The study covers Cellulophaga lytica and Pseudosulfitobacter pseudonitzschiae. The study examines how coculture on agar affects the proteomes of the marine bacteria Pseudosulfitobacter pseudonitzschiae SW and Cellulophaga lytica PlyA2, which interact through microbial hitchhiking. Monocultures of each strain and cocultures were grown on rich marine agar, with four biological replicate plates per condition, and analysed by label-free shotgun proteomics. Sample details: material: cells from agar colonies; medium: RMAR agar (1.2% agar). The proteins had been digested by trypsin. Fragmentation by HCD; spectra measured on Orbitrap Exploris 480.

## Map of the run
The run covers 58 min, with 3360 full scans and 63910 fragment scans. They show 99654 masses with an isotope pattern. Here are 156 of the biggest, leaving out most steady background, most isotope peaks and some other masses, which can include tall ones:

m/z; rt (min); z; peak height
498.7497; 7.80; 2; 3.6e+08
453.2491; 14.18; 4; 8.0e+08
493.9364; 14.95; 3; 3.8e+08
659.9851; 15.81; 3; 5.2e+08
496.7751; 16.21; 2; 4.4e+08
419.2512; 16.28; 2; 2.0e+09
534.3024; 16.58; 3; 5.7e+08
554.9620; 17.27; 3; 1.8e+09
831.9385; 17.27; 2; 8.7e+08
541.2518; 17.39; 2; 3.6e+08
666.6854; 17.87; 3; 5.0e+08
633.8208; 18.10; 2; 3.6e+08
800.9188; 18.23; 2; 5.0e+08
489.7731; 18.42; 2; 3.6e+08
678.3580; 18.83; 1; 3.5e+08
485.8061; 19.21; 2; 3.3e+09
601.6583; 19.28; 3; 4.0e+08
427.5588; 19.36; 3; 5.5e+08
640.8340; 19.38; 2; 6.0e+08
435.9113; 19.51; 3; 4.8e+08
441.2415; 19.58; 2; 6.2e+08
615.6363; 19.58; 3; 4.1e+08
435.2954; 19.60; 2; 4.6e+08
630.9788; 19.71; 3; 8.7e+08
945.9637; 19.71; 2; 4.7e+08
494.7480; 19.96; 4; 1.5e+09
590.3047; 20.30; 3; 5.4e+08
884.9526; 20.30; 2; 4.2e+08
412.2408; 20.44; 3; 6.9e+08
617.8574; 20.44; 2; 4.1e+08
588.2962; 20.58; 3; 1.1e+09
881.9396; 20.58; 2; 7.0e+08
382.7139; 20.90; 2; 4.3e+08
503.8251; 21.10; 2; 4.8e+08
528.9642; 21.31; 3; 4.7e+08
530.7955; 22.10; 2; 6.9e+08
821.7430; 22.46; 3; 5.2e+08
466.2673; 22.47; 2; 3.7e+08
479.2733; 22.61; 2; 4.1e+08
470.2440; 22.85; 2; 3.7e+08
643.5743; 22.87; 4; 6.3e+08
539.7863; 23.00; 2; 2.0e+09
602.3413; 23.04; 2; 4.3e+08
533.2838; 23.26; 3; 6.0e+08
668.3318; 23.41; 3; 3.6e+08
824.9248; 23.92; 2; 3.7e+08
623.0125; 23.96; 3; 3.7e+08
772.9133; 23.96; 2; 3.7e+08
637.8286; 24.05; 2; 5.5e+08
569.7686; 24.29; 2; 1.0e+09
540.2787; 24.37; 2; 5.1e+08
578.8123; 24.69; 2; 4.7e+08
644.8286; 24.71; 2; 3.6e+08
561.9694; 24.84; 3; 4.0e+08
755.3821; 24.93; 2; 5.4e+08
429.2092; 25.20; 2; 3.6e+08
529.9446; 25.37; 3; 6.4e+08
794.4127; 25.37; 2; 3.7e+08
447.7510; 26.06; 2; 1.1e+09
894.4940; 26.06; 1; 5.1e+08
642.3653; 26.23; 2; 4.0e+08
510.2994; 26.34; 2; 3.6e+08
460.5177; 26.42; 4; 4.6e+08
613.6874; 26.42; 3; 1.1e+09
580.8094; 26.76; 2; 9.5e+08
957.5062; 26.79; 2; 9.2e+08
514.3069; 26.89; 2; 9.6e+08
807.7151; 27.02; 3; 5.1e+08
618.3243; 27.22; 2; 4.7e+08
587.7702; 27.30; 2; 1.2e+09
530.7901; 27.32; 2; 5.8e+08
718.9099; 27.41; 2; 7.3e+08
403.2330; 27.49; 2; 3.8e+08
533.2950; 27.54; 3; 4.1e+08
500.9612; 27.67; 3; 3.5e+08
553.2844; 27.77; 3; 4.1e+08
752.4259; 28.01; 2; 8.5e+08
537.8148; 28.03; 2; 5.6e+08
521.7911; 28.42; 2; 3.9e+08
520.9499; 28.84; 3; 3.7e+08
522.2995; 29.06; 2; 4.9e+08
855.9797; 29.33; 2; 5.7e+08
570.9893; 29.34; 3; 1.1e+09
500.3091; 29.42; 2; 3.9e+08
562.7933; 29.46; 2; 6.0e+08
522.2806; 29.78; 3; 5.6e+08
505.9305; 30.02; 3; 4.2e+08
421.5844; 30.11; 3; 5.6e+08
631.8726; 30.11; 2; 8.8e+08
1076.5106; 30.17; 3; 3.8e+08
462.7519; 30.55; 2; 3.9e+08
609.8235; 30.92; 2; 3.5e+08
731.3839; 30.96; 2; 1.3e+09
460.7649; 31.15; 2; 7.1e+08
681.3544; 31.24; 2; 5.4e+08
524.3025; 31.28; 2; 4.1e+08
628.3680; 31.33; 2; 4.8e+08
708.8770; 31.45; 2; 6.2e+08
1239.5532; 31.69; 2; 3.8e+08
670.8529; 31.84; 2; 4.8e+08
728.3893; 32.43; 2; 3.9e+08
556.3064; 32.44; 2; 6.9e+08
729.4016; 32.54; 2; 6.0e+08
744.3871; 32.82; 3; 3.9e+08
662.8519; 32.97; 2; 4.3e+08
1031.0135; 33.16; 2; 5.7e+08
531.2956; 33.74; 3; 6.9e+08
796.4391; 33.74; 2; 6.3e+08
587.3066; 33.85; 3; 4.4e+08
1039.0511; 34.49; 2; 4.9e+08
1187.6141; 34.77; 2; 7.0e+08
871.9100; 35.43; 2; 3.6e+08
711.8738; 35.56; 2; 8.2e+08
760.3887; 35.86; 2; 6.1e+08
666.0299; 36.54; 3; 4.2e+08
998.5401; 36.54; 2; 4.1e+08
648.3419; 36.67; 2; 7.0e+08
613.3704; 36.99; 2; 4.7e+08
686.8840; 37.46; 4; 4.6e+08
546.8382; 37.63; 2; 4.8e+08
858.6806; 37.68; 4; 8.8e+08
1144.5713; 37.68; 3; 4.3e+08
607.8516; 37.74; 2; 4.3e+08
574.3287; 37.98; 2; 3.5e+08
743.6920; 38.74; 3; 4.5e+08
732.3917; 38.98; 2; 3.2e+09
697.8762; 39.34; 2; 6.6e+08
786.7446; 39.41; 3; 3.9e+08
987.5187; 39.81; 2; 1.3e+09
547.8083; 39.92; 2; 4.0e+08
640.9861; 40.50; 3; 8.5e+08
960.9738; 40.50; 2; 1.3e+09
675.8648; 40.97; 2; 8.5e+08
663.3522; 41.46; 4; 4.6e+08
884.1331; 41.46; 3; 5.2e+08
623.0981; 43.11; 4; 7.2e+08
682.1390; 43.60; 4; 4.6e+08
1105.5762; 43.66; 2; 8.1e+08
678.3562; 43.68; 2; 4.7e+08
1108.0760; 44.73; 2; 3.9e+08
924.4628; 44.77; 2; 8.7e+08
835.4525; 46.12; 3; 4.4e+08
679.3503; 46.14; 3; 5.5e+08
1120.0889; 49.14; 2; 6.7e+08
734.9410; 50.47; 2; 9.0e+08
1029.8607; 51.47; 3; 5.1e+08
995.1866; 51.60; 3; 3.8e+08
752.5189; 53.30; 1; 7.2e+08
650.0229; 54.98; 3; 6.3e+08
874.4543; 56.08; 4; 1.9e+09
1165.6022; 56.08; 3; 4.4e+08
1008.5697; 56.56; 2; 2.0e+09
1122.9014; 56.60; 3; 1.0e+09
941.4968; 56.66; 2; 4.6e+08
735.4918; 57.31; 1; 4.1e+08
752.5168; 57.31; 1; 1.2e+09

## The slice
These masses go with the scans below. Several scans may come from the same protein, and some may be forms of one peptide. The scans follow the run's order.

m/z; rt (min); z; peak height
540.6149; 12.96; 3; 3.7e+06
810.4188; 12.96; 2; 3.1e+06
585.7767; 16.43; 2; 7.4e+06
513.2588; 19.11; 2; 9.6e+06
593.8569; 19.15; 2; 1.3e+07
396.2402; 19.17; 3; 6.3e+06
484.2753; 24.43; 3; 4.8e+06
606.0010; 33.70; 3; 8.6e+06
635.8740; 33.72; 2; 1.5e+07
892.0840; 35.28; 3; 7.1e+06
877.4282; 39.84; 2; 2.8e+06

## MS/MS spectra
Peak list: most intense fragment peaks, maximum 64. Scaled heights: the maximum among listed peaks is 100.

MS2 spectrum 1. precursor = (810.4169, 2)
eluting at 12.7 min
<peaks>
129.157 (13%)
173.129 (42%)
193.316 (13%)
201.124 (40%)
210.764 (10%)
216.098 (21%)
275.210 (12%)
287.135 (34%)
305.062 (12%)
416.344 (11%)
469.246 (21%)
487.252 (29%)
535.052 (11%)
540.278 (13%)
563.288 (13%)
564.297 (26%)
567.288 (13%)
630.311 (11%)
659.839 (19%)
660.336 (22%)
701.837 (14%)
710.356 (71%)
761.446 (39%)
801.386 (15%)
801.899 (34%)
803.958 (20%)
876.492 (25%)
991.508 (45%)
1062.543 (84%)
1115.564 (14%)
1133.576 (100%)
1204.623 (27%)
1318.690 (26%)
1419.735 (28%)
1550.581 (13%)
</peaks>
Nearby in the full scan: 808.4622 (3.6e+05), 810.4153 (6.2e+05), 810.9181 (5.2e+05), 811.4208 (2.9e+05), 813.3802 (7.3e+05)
Interpretation: SITNAAADDGSTLQKK
Chance of being right: 99%
From: Uncharacterized protein (Celly_1118, F0RFJ8)
Peak labels: 275.210 [y2 +KK] | 761.446 [y7] | 876.492 [y8 +D] | 991.508 [y9 +D] | 1062.543 [y10 +A] | 1133.576 [y11 +A] | 567.288 [y11^2] | 1204.623 [y12 +A] | 659.839 [y13^2 +N] | 1419.735 [y14 +T] | 710.356 [y14^2] | 201.124 [b2 +SI] | 487.252 [b5 +TNA] | 1115.564 [y11-18] | 701.837 [y14-17^2] | 469.246 [b5-18] | 540.278 [b6-18] | 173.129 [a2] | 801.899 [parent-17^2] | 216.098 [int. TN] | 287.135 [int. TNA] | 660.336 [y13^2 M+1]

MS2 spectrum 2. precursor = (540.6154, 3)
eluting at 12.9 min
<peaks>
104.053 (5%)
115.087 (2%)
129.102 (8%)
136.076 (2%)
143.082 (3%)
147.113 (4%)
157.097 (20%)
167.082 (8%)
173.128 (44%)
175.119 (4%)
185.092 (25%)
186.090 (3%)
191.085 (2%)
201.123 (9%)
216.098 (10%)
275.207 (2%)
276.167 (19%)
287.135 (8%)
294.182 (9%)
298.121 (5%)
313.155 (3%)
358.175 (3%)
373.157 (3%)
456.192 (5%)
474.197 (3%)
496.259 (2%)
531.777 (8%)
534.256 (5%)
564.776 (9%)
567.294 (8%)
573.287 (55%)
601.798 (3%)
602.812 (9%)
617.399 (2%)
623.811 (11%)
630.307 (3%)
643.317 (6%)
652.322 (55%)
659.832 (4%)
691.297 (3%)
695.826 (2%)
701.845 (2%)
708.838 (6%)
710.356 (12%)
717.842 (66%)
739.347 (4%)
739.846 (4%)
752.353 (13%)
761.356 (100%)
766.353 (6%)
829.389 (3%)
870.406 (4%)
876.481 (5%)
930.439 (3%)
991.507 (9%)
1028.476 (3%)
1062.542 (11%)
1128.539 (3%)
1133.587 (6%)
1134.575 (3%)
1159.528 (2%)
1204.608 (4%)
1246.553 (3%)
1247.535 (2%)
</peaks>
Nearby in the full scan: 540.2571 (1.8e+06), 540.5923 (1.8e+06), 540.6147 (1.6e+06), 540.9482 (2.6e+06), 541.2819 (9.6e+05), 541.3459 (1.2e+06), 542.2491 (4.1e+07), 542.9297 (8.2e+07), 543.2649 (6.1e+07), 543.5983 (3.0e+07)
The same neutral mass as scan 1, at another charge and at about the same time. The peaks in common include scan 1's y8, y9, y10, y11, y11^2, y12, y13^2 and y14^2.
Interpretation: SITNAAADDGSTLQKK
Chance of being right: 99%
From: Uncharacterized protein (Celly_1118, F0RFJ8)
Peak labels: 147.113 [y1 +K] | 275.207 [y2 +K] | 617.399 [y5 +TLQ] | 876.481 [y8 +DGS] | 991.507 [y9 +D] | 496.259 [y9^2] | 1062.542 [y10 +A] | 531.777 [y10^2] | 1133.587 [y11 +A] | 567.294 [y11^2] | 1204.608 [y12 +A] | 602.812 [y12^2] | 659.832 [y13^2 +N] | 710.356 [y14^2 +T] | 201.123 [b2 +SI] | 129.102 [y1-18] | 701.845 [y14-17^2] | 173.128 [a2] | 287.135 [int. TNA] | 358.175 [int. TNAA]

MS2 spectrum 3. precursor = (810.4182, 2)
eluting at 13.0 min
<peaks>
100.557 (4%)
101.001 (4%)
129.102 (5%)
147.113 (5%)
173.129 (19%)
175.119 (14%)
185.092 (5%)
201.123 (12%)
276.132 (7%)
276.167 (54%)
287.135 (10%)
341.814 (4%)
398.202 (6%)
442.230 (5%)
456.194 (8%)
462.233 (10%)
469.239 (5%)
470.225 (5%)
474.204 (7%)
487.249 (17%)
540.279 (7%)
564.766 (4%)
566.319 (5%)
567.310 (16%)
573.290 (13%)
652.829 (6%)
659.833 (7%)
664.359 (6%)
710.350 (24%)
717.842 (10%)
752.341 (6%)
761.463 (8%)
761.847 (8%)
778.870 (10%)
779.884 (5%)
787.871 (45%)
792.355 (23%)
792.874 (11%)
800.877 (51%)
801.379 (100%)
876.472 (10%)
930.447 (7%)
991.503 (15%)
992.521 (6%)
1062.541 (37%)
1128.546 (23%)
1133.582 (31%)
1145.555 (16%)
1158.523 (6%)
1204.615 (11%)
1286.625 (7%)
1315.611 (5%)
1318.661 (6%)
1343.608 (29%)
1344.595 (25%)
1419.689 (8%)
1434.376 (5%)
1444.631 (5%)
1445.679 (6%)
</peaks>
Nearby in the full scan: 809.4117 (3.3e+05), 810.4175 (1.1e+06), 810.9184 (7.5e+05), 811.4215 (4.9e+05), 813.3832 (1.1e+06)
The same neutral mass as scan 2, at another charge and at about the same time. Recurring here: that scan's y1, y8, y9, y10, y11, y12, y13^2 and y14^2.
Interpretation: SITNAAADDGSTLQKK
Chance of being right: 99%
From: Uncharacterized protein (Celly_1118, F0RFJ8)
Peak labels: 147.113 [y1 +K] | 876.472 [y8] | 991.503 [y9 +D] | 1062.541 [y10 +A] | 1133.582 [y11 +A] | 1204.615 [y12 +A] | 1318.661 [y13 +N] | 659.833 [y13^2] | 1419.689 [y14 +T] | 710.350 [y14^2] | 201.123 [b2 +SI] | 487.249 [b5 +TNA] | 129.102 [y1-18] | 398.202 [b4-18] | 469.239 [b5-18] | 470.225 [b5-17] | 540.279 [b6-18] | 173.129 [a2] | 287.135 [int. TNA]

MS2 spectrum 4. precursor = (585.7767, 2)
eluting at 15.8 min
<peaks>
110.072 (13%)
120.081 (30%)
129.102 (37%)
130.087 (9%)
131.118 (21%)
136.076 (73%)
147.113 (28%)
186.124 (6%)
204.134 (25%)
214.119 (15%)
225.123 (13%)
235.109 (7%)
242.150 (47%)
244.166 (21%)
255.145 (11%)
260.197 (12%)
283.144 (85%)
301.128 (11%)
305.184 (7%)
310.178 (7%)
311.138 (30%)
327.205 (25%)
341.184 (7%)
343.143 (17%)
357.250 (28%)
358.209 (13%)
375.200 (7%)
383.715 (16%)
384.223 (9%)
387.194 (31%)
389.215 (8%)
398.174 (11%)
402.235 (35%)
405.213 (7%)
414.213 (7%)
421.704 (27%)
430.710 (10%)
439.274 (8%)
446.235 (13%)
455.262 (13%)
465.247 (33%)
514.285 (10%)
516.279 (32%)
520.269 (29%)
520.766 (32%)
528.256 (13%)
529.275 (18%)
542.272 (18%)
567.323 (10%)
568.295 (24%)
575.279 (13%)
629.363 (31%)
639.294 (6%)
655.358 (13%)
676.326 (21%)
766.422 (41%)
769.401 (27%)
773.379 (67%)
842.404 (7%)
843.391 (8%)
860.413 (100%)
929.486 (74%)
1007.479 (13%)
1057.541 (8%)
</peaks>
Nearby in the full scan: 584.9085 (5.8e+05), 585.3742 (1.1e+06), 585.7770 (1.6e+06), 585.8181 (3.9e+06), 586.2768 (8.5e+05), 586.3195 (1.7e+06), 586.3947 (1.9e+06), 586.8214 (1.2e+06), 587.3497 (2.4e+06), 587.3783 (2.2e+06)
Interpretation: YFSPTEANGGK
Chance of being right: 99%
From: Uncharacterized protein (Celly_1118, F0RFJ8)
Peak labels: 147.113 [y1 +K] | 204.134 [y2 +G] | 375.200 [y4 +NG] | 446.235 [y5 +A] | 575.279 [y6 +E] | 676.326 [y7 +T] | 773.379 [y8 +P] | 387.194 [y8^2] | 860.413 [y9 +S] | 430.710 [y9^2] | 1007.479 [y10 +F] | 311.138 [b2 +YF] | 398.174 [b3 +S] | 129.102 [y1-18] | 130.087 [y1-17] | 186.124 [y2-18] | 842.404 [y9-18] | 843.391 [y9-17] | 421.704 [y9-18^2] | 283.144 [a2] | 235.109 [int. FS] | 120.081 [imm(F)] | 136.076 [imm(Y)]
Probable second peptide in the scan: IQYHINPTGK [z=2] - 242.150 [b2] | 305.184 [y3] | 402.235 [y4] | 405.213 [b3] | 516.279 [y5] | 542.272 [b4] | 629.363 [y6] | 655.358 [b5] | 766.422 [y7] | 769.401 [b6] | 929.486 [y8] | 1057.541 [y9]

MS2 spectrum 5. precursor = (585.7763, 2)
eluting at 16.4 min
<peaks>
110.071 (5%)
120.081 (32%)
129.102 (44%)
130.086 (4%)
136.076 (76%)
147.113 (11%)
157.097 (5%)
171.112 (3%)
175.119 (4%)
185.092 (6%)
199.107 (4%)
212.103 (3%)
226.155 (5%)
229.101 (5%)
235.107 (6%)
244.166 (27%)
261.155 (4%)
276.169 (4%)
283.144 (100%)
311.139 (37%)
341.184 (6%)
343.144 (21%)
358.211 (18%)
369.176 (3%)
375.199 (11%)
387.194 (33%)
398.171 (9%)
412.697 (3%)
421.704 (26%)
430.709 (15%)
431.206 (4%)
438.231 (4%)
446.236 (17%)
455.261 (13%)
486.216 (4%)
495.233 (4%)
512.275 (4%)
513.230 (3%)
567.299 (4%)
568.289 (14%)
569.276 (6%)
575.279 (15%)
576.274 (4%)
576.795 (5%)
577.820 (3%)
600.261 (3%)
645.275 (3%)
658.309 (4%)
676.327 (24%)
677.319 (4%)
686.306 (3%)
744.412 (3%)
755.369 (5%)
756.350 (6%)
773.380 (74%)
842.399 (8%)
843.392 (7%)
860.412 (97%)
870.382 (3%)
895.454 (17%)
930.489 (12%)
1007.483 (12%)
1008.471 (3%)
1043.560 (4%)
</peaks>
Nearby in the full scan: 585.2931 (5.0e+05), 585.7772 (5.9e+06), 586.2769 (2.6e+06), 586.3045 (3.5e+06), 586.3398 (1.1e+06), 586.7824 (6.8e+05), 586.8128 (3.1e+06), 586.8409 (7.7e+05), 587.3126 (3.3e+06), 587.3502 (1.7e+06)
The same precursor as scan 4. Shared peaks include that scan's y5, y6, y7, y8, y8^2, y9, y9^2 and y10.
Interpretation: YFSPTEANGGK
Chance of being right: 99%
From: Uncharacterized protein (Celly_1118, F0RFJ8)
Peak labels: 147.113 [y1 +K] | 261.155 [y3 +GG] | 375.199 [y4 +N] | 446.236 [y5 +A] | 575.279 [y6 +E] | 676.327 [y7 +T] | 773.380 [y8 +P] | 387.194 [y8^2] | 860.412 [y9 +S] | 430.709 [y9^2] | 1007.483 [y10 +F] | 311.139 [b2 +YF] | 398.171 [b3 +S] | 129.102 [y1-18] | 130.086 [y1-17] | 755.369 [y8-18] | 756.350 [y8-17] | 842.399 [y9-18] | 843.392 [y9-17] | 421.704 [y9-18^2] | 283.144 [a2] | 157.097 [int. SP-28] | 171.112 [int. PT-28] | 185.092 [int. SP] | 199.107 [int. PT] | 235.107 [int. FS] | 513.230 [int. PTEAN] | 120.081 [imm(F)] | 136.076 [imm(Y)]

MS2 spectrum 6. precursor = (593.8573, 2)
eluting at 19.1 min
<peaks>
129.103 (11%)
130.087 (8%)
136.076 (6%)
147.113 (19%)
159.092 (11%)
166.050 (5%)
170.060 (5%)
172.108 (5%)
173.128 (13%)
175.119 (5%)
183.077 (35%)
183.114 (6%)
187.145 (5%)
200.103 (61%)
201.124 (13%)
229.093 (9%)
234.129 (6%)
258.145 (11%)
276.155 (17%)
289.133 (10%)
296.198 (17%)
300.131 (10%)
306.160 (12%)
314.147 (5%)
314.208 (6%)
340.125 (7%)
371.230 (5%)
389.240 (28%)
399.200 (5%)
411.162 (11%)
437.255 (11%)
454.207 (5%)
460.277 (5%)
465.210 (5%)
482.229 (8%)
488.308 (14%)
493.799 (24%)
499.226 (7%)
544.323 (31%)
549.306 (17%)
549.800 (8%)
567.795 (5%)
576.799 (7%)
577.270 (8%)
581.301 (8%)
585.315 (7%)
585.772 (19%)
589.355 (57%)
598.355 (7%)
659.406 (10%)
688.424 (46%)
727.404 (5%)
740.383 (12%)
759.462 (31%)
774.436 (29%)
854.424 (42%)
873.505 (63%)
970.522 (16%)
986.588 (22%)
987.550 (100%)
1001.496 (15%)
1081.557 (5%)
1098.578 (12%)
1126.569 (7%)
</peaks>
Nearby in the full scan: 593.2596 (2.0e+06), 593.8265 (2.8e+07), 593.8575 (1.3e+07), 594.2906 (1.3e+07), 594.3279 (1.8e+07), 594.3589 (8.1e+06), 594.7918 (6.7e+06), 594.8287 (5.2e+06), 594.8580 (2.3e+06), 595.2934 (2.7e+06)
Interpretation: VTLVDKAALEK
Chance of being right: 99%
From: Uncharacterized protein (Celly_1118, F0RFJ8)
Peak labels: 147.113 [y1 +K] | 276.155 [y2 +E] | 389.240 [y3 +L] | 460.277 [y4 +A] | 659.406 [y6 +KA] | 774.436 [y7 +D] | 873.505 [y8 +V] | 437.255 [y8^2] | 986.588 [y9 +L] | 493.799 [y9^2] | 544.323 [y10^2 +T] | 201.124 [b2 +VT] | 314.208 [b3 +L] | 129.103 [y1-18] | 130.087 [y1-17] | 258.145 [y2-18] | 371.230 [y3-18] | 183.114 [b2-18] | 296.198 [b3-18] | 173.128 [a2]
Probable second peptide in the scan: AQNNAVTVLEK [z=2] - 200.103 [b2] | 314.147 [b3] | 488.308 [y4] | 499.226 [b5] | 589.355 [y5] | 688.424 [y6] | 759.462 [y7] | 987.550 [y9]

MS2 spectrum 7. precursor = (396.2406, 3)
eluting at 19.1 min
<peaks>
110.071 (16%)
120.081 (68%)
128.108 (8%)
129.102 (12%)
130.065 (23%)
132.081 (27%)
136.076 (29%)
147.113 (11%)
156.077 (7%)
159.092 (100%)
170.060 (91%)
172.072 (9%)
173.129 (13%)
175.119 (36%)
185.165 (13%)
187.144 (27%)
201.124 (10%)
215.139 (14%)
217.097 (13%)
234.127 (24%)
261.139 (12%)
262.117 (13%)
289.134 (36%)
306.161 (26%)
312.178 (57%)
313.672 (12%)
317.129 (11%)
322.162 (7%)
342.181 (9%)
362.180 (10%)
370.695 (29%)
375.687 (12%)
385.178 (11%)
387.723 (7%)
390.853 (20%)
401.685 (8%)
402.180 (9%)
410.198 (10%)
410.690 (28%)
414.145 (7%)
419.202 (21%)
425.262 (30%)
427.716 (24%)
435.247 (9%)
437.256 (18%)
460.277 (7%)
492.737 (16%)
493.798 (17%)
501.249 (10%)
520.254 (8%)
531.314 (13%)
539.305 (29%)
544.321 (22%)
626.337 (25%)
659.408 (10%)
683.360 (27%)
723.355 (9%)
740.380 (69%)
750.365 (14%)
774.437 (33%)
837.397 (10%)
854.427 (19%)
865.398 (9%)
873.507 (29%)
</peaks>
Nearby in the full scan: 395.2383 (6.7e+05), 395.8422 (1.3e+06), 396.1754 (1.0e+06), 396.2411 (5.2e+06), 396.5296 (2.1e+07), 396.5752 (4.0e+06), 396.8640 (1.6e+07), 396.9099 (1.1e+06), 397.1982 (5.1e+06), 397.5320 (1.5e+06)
The same neutral mass as scan 6, at another charge and at about the same time. Recurring here: scan 6's y1, y4, y6, y7, y8, y8^2, y9^2 and y10^2.
Interpretation: VTLVDKAALEK
Chance of being right: 90%
From: Uncharacterized protein (Celly_1118, F0RFJ8)
Peak labels: 147.113 [y1 +K] | 460.277 [y4 +ALE] | 531.314 [y5 +A] | 659.408 [y6 +K] | 774.437 [y7 +D] | 387.723 [y7^2] | 873.507 [y8 +V] | 437.256 [y8^2] | 493.798 [y9^2 +L] | 544.321 [y10^2 +T] | 201.124 [b2 +VT] | 129.102 [y1-18] | 173.129 [a2]
Probable second peptide in the scan: WFNGGSNLHR [z=3] - 175.119 [y1] | 312.178 [y2] | 425.262 [y3] | 539.305 [y4] | 626.337 [y5] | 683.360 [y6] | 740.380 [y7] | 854.427 [y8]

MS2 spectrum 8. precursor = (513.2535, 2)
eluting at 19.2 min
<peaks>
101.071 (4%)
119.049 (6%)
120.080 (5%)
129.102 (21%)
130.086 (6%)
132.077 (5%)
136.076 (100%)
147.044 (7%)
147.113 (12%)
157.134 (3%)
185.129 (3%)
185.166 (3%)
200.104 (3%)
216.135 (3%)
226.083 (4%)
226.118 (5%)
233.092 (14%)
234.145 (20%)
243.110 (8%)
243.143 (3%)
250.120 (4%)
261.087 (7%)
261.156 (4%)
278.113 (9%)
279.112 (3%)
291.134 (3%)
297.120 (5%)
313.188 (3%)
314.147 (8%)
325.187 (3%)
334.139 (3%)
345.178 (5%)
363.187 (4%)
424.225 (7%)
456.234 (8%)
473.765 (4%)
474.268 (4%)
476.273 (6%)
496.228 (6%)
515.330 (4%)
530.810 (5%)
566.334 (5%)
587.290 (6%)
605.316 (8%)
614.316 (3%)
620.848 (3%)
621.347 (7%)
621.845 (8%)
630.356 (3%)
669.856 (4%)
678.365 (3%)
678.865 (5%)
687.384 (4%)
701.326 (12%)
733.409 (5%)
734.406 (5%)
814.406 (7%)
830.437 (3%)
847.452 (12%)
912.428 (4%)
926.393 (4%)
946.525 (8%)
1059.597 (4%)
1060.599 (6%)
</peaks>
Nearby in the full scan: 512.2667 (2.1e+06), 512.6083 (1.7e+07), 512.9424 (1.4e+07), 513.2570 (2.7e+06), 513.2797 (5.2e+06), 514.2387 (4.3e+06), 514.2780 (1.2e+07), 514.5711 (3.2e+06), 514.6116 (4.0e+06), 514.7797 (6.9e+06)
Interpretation: NPLNYYNK
Chance of being right: 90%
From: Uncharacterized protein (Celly_1118, F0RFJ8)
Peak labels: 147.113 [y1 +K] | 261.156 [y2 +N] | 424.225 [y3 +Y] | 587.290 [y4 +Y] | 701.326 [y5 +N] | 814.406 [y6 +L] | 456.234 [y7^2 +P] | 325.187 [b3 +NPL] | 129.102 [y1-18] | 130.086 [y1-17] | 243.143 [y2-18] | 136.076 [imm(Y)]
Probable second peptide in the scan: YNQALVNKELESK [z=3] - 234.145 [y2] | 278.113 [b2] | 363.187 [y3] | 476.273 [y4] | 605.316 [y5] | 733.409 [y6] | 847.452 [y7] | 946.525 [y8]

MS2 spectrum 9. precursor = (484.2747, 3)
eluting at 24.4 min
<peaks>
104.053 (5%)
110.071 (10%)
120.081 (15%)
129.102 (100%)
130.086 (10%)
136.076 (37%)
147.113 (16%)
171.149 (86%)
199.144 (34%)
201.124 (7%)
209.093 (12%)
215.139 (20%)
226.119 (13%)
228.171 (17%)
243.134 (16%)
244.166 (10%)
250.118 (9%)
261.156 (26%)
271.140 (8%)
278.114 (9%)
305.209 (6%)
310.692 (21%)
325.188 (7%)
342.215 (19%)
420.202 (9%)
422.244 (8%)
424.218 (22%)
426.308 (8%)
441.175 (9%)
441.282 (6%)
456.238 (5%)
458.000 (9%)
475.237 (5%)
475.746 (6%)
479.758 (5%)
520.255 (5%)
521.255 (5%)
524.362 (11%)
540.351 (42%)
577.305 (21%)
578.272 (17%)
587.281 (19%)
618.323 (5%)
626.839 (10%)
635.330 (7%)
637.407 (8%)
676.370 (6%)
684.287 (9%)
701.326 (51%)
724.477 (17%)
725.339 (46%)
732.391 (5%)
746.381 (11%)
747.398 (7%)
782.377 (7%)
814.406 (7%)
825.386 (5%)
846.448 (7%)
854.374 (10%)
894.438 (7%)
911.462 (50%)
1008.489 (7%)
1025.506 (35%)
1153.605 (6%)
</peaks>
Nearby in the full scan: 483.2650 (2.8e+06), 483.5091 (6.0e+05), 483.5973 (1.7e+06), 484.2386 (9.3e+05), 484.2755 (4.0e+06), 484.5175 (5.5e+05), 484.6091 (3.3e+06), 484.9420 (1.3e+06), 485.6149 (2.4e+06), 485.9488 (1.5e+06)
Relative to scan 8, this peptide measures about 425.31 Da heavier. Recurring here: scan 8's y1, y2, y3, y4, y5, y6 and y7^2.
Interpretation: VVVKNPLNYYNK
Chance of being right: 99%
From: Uncharacterized protein (Celly_1118, F0RFJ8)
Peak labels: 147.113 [y1 +K] | 261.156 [y2 +N] | 424.218 [y3 +Y] | 587.281 [y4 +Y] | 701.326 [y5 +N] | 814.406 [y6 +L] | 911.462 [y7 +P] | 456.238 [y7^2] | 1025.506 [y8 +N] | 1153.605 [y9 +K] | 577.305 [y9^2] | 626.839 [y10^2 +V] | 676.370 [y11^2 +V] | 199.144 [b2 +VV] | 426.308 [b4 +VK] | 540.351 [b5 +N] | 637.407 [b6 +P] | 129.102 [y1-18] | 130.086 [y1-17] | 894.438 [y7-17] | 618.323 [y10-17^2] | 310.692 [b6-17^2] | 171.149 [a2] | 228.171 [int. VK] | 250.118 [int. NY-28] | 278.114 [int. NY] | 325.188 [int. NPL] | 342.215 [int. VKN] | 441.175 [int. NYY] | 441.282 [int. VVKN] | 136.076 [imm(Y)]

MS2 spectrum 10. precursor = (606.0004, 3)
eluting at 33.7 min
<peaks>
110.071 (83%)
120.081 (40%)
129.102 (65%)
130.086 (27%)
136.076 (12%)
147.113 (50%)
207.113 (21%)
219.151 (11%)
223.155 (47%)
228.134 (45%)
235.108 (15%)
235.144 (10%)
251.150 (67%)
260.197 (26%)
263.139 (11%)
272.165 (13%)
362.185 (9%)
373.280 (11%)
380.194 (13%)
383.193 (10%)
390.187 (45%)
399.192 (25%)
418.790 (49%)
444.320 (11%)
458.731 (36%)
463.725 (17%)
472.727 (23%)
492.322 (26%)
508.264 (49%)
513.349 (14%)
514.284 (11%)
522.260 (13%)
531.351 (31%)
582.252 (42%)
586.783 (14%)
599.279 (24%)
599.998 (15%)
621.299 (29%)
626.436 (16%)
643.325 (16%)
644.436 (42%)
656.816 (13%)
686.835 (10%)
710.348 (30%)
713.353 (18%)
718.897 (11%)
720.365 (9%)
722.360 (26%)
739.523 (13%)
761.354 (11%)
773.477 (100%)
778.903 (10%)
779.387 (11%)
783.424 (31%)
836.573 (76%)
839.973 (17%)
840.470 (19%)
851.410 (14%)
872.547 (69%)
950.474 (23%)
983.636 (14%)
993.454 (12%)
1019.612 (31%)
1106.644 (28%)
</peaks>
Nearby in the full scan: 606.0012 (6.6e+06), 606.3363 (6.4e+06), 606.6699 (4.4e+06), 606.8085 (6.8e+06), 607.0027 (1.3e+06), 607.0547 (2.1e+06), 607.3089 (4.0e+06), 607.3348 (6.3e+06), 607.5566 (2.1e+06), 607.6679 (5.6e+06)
Interpretation: HLESDKSFVELSALIK
Chance of being right: 99%
From: Uncharacterized protein (Celly_1118, F0RFJ8)
Peak labels: 147.113 [y1 +K] | 260.197 [y2 +I] | 373.280 [y3 +L] | 444.320 [y4 +A] | 531.351 [y5 +S] | 644.436 [y6 +L] | 773.477 [y7 +E] | 872.547 [y8 +V] | 1019.612 [y9 +F] | 1106.644 [y10 +S] | 718.897 [y13^2 +SDK] | 783.424 [y14^2 +E] | 839.973 [y15^2 +L] | 251.150 [b2 +HL] | 380.194 [b3 +E] | 582.252 [b5 +SD] | 710.348 [b6 +K] | 399.192 [b7^2 +S] | 472.727 [b8^2 +F] | 522.260 [b9^2 +V] | 586.783 [b10^2 +E] | 643.325 [b11^2 +L] | 686.835 [b12^2 +S] | 722.360 [b13^2 +A] | 778.903 [b14^2 +L] | 129.102 [y1-18] | 130.086 [y1-17] | 362.185 [b3-18] | 390.187 [b7-18^2] | 463.725 [b8-18^2] | 713.353 [b13-18^2] | 223.155 [a2] | 599.998 [parent-18^3] | 207.113 [int. SF-28] | 235.108 [int. SF] | 110.071 [imm(H)] | 120.081 [imm(F)] | 840.470 [y15^2 M+1]
Probable second peptide in the scan: YVVMVPFSDR [z=2] - 263.139 [b2] | 621.299 [y5] | 720.365 [y6] | 851.410 [y7] | 950.474 [y8]

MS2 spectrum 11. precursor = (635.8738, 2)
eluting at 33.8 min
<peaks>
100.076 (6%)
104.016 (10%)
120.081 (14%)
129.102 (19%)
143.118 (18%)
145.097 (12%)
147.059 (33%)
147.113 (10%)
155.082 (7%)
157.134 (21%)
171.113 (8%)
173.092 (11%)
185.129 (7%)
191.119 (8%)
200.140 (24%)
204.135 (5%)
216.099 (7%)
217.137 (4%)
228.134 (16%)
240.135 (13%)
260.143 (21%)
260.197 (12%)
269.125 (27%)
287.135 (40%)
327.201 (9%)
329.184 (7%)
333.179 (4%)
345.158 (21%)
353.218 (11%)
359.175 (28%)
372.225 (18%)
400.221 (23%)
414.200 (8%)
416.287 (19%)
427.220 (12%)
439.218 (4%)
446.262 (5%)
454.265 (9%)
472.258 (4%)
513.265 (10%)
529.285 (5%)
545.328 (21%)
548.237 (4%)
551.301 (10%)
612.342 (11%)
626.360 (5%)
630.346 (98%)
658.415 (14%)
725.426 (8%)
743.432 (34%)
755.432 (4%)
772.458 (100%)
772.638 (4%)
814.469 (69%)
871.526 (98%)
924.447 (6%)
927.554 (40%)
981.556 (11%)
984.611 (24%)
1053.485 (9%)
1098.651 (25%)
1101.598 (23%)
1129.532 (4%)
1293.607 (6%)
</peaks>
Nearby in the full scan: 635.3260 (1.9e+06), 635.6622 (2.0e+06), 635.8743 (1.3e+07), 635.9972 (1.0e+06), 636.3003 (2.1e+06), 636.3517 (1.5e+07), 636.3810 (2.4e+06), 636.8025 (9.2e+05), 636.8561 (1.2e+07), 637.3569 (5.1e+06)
Interpretation: ATNLVNIEGVLK
Chance of being right: 99%
From: Uncharacterized protein (Celly_1118, F0RFJ8)
Peak labels: 147.113 [y1 +K] | 260.197 [y2 +L] | 416.287 [y4 +GV] | 545.328 [y5 +E] | 658.415 [y6 +I] | 772.458 [y7 +N] | 871.526 [y8 +V] | 984.611 [y9 +L] | 1098.651 [y10 +N] | 173.092 [b2 +AT] | 287.135 [b3 +N] | 400.221 [b4 +L] | 129.102 [y1-18] | 755.432 [y7-17] | 155.082 [b2-18] | 269.125 [b3-18] | 145.097 [a2] | 372.225 [a4] | 327.201 [int. NLV] | 329.184 [int. TNL] | 414.200 [int. NIEG]

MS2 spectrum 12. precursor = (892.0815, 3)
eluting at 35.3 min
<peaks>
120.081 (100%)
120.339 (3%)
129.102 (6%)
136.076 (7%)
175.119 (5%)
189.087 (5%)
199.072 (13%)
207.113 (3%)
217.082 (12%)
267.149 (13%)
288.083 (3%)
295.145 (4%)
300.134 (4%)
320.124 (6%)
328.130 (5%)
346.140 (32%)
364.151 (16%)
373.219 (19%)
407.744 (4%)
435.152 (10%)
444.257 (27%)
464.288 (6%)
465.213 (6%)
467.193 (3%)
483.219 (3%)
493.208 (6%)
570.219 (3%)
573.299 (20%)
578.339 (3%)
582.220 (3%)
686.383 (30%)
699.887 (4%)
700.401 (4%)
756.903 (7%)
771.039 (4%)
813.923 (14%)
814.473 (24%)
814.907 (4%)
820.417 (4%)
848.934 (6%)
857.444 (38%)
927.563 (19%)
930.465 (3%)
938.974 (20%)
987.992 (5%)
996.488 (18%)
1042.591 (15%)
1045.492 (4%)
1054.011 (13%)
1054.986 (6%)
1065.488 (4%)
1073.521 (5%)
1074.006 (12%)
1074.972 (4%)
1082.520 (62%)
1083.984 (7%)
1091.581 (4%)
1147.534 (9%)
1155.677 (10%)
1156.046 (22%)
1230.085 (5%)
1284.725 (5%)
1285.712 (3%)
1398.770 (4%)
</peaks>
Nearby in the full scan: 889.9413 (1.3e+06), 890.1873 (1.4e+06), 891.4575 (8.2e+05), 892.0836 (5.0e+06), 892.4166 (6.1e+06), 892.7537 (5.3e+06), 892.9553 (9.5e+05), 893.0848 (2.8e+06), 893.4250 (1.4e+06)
Interpretation: ESFFGDDYSNNNELDIKLEAPTR
Chance of being right: 99%
From: Uncharacterized protein (Celly_1118, F0RFJ8)
Peak labels: 175.119 [y1 +R] | 373.219 [y3 +PT] | 444.257 [y4 +A] | 573.299 [y5 +E] | 686.383 [y6 +L] | 814.473 [y7 +K] | 407.744 [y7^2] | 927.563 [y8 +I] | 464.288 [y8^2] | 1042.591 [y9 +D] | 1155.677 [y10 +L] | 578.339 [y10^2] | 1284.725 [y11 +E] | 1398.770 [y12 +N] | 699.887 [y12^2] | 756.903 [y13^2 +N] | 813.923 [y14^2 +N] | 857.444 [y15^2 +S] | 938.974 [y16^2 +Y] | 996.488 [y17^2 +D] | 1054.011 [y18^2 +D] | 1082.520 [y19^2 +G] | 1156.046 [y20^2 +F] | 771.039 [y20^3] | 217.082 [b2 +ES] | 364.151 [b3 +F] | 848.934 [y15-17^2] | 930.465 [y16-17^2] | 1045.492 [y18-17^2] | 1074.006 [y19-17^2] | 1147.534 [y20-17^2] | 199.072 [b2-18] | 346.140 [b3-18] | 493.208 [b4-18] | 189.087 [a2] | 267.149 [int. FF-28] | 288.083 [int. GDD] | 295.145 [int. FF] | 320.124 [int. FGD] | 435.152 [int. FGDD] | 467.193 [int. FFGD] | 120.081 [imm(F)] | 136.076 [imm(Y)]

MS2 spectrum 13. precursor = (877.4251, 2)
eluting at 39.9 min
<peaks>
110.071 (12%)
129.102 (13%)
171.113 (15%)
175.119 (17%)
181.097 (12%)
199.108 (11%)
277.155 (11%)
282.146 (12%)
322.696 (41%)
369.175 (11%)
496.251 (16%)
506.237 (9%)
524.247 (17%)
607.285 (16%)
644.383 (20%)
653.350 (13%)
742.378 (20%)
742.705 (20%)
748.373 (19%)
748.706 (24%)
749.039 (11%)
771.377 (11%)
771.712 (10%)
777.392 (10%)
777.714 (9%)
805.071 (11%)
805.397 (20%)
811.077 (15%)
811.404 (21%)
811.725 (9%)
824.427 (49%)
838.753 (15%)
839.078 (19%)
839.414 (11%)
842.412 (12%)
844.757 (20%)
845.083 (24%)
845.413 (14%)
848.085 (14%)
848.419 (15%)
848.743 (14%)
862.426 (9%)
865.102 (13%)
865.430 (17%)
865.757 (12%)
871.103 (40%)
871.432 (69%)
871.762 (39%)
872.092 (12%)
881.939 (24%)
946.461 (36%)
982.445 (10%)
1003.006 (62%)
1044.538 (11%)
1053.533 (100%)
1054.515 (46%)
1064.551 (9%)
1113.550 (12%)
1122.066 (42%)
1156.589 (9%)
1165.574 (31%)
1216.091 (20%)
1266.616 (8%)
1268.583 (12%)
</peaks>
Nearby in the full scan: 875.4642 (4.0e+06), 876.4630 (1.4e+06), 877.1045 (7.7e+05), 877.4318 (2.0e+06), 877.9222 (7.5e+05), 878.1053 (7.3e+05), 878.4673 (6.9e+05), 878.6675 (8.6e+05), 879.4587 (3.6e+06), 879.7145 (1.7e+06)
Interpretation: ESGVIAEGMAETVDAFK
Chance of being right: 50%
From: Uncharacterized protein (Celly_1118, F0RFJ8), if the peptide is right
Peak labels: 506.237 [y9^2] | 1268.583 [y12 +AEG] | 129.102 [y1-18] | 277.155 [y2-17] | 862.426 [y8-18]

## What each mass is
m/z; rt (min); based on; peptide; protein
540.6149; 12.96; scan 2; SITNAAADDGSTLQKK; Uncharacterized protein (F0RFJ8)
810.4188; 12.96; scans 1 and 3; SITNAAADDGSTLQKK; Uncharacterized protein (F0RFJ8)
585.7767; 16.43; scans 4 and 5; YFSPTEANGGK; Uncharacterized protein (F0RFJ8)
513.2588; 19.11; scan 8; NPLNYYNK; Uncharacterized protein (F0RFJ8)
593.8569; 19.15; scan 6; VTLVDKAALEK; Uncharacterized protein (F0RFJ8)
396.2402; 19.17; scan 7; VTLVDKAALEK; Uncharacterized protein (F0RFJ8)
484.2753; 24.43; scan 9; VVVKNPLNYYNK; Uncharacterized protein (F0RFJ8)
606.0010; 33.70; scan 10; HLESDKSFVELSALIK; Uncharacterized protein (F0RFJ8)
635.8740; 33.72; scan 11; ATNLVNIEGVLK; Uncharacterized protein (F0RFJ8)
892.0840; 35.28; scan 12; ESFFGDDYSNNNELDIKLEAPTR; Uncharacterized protein (F0RFJ8)
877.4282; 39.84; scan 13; ESGVIAEGMAETVDAFK (uncertain); Uncharacterized protein (F0RFJ8), if the peptide is right

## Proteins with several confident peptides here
- Scans 1, 2, 3, 4, 5, 6, 7, 8, 9, 10, 11 and 12: 8 peptides of Uncharacterized protein (Celly_1118, F0RFJ8). These scans cover residues 35-50, 64-102, 104-138 and 150-160 of its 282 residues. Scan 13 may belong here too.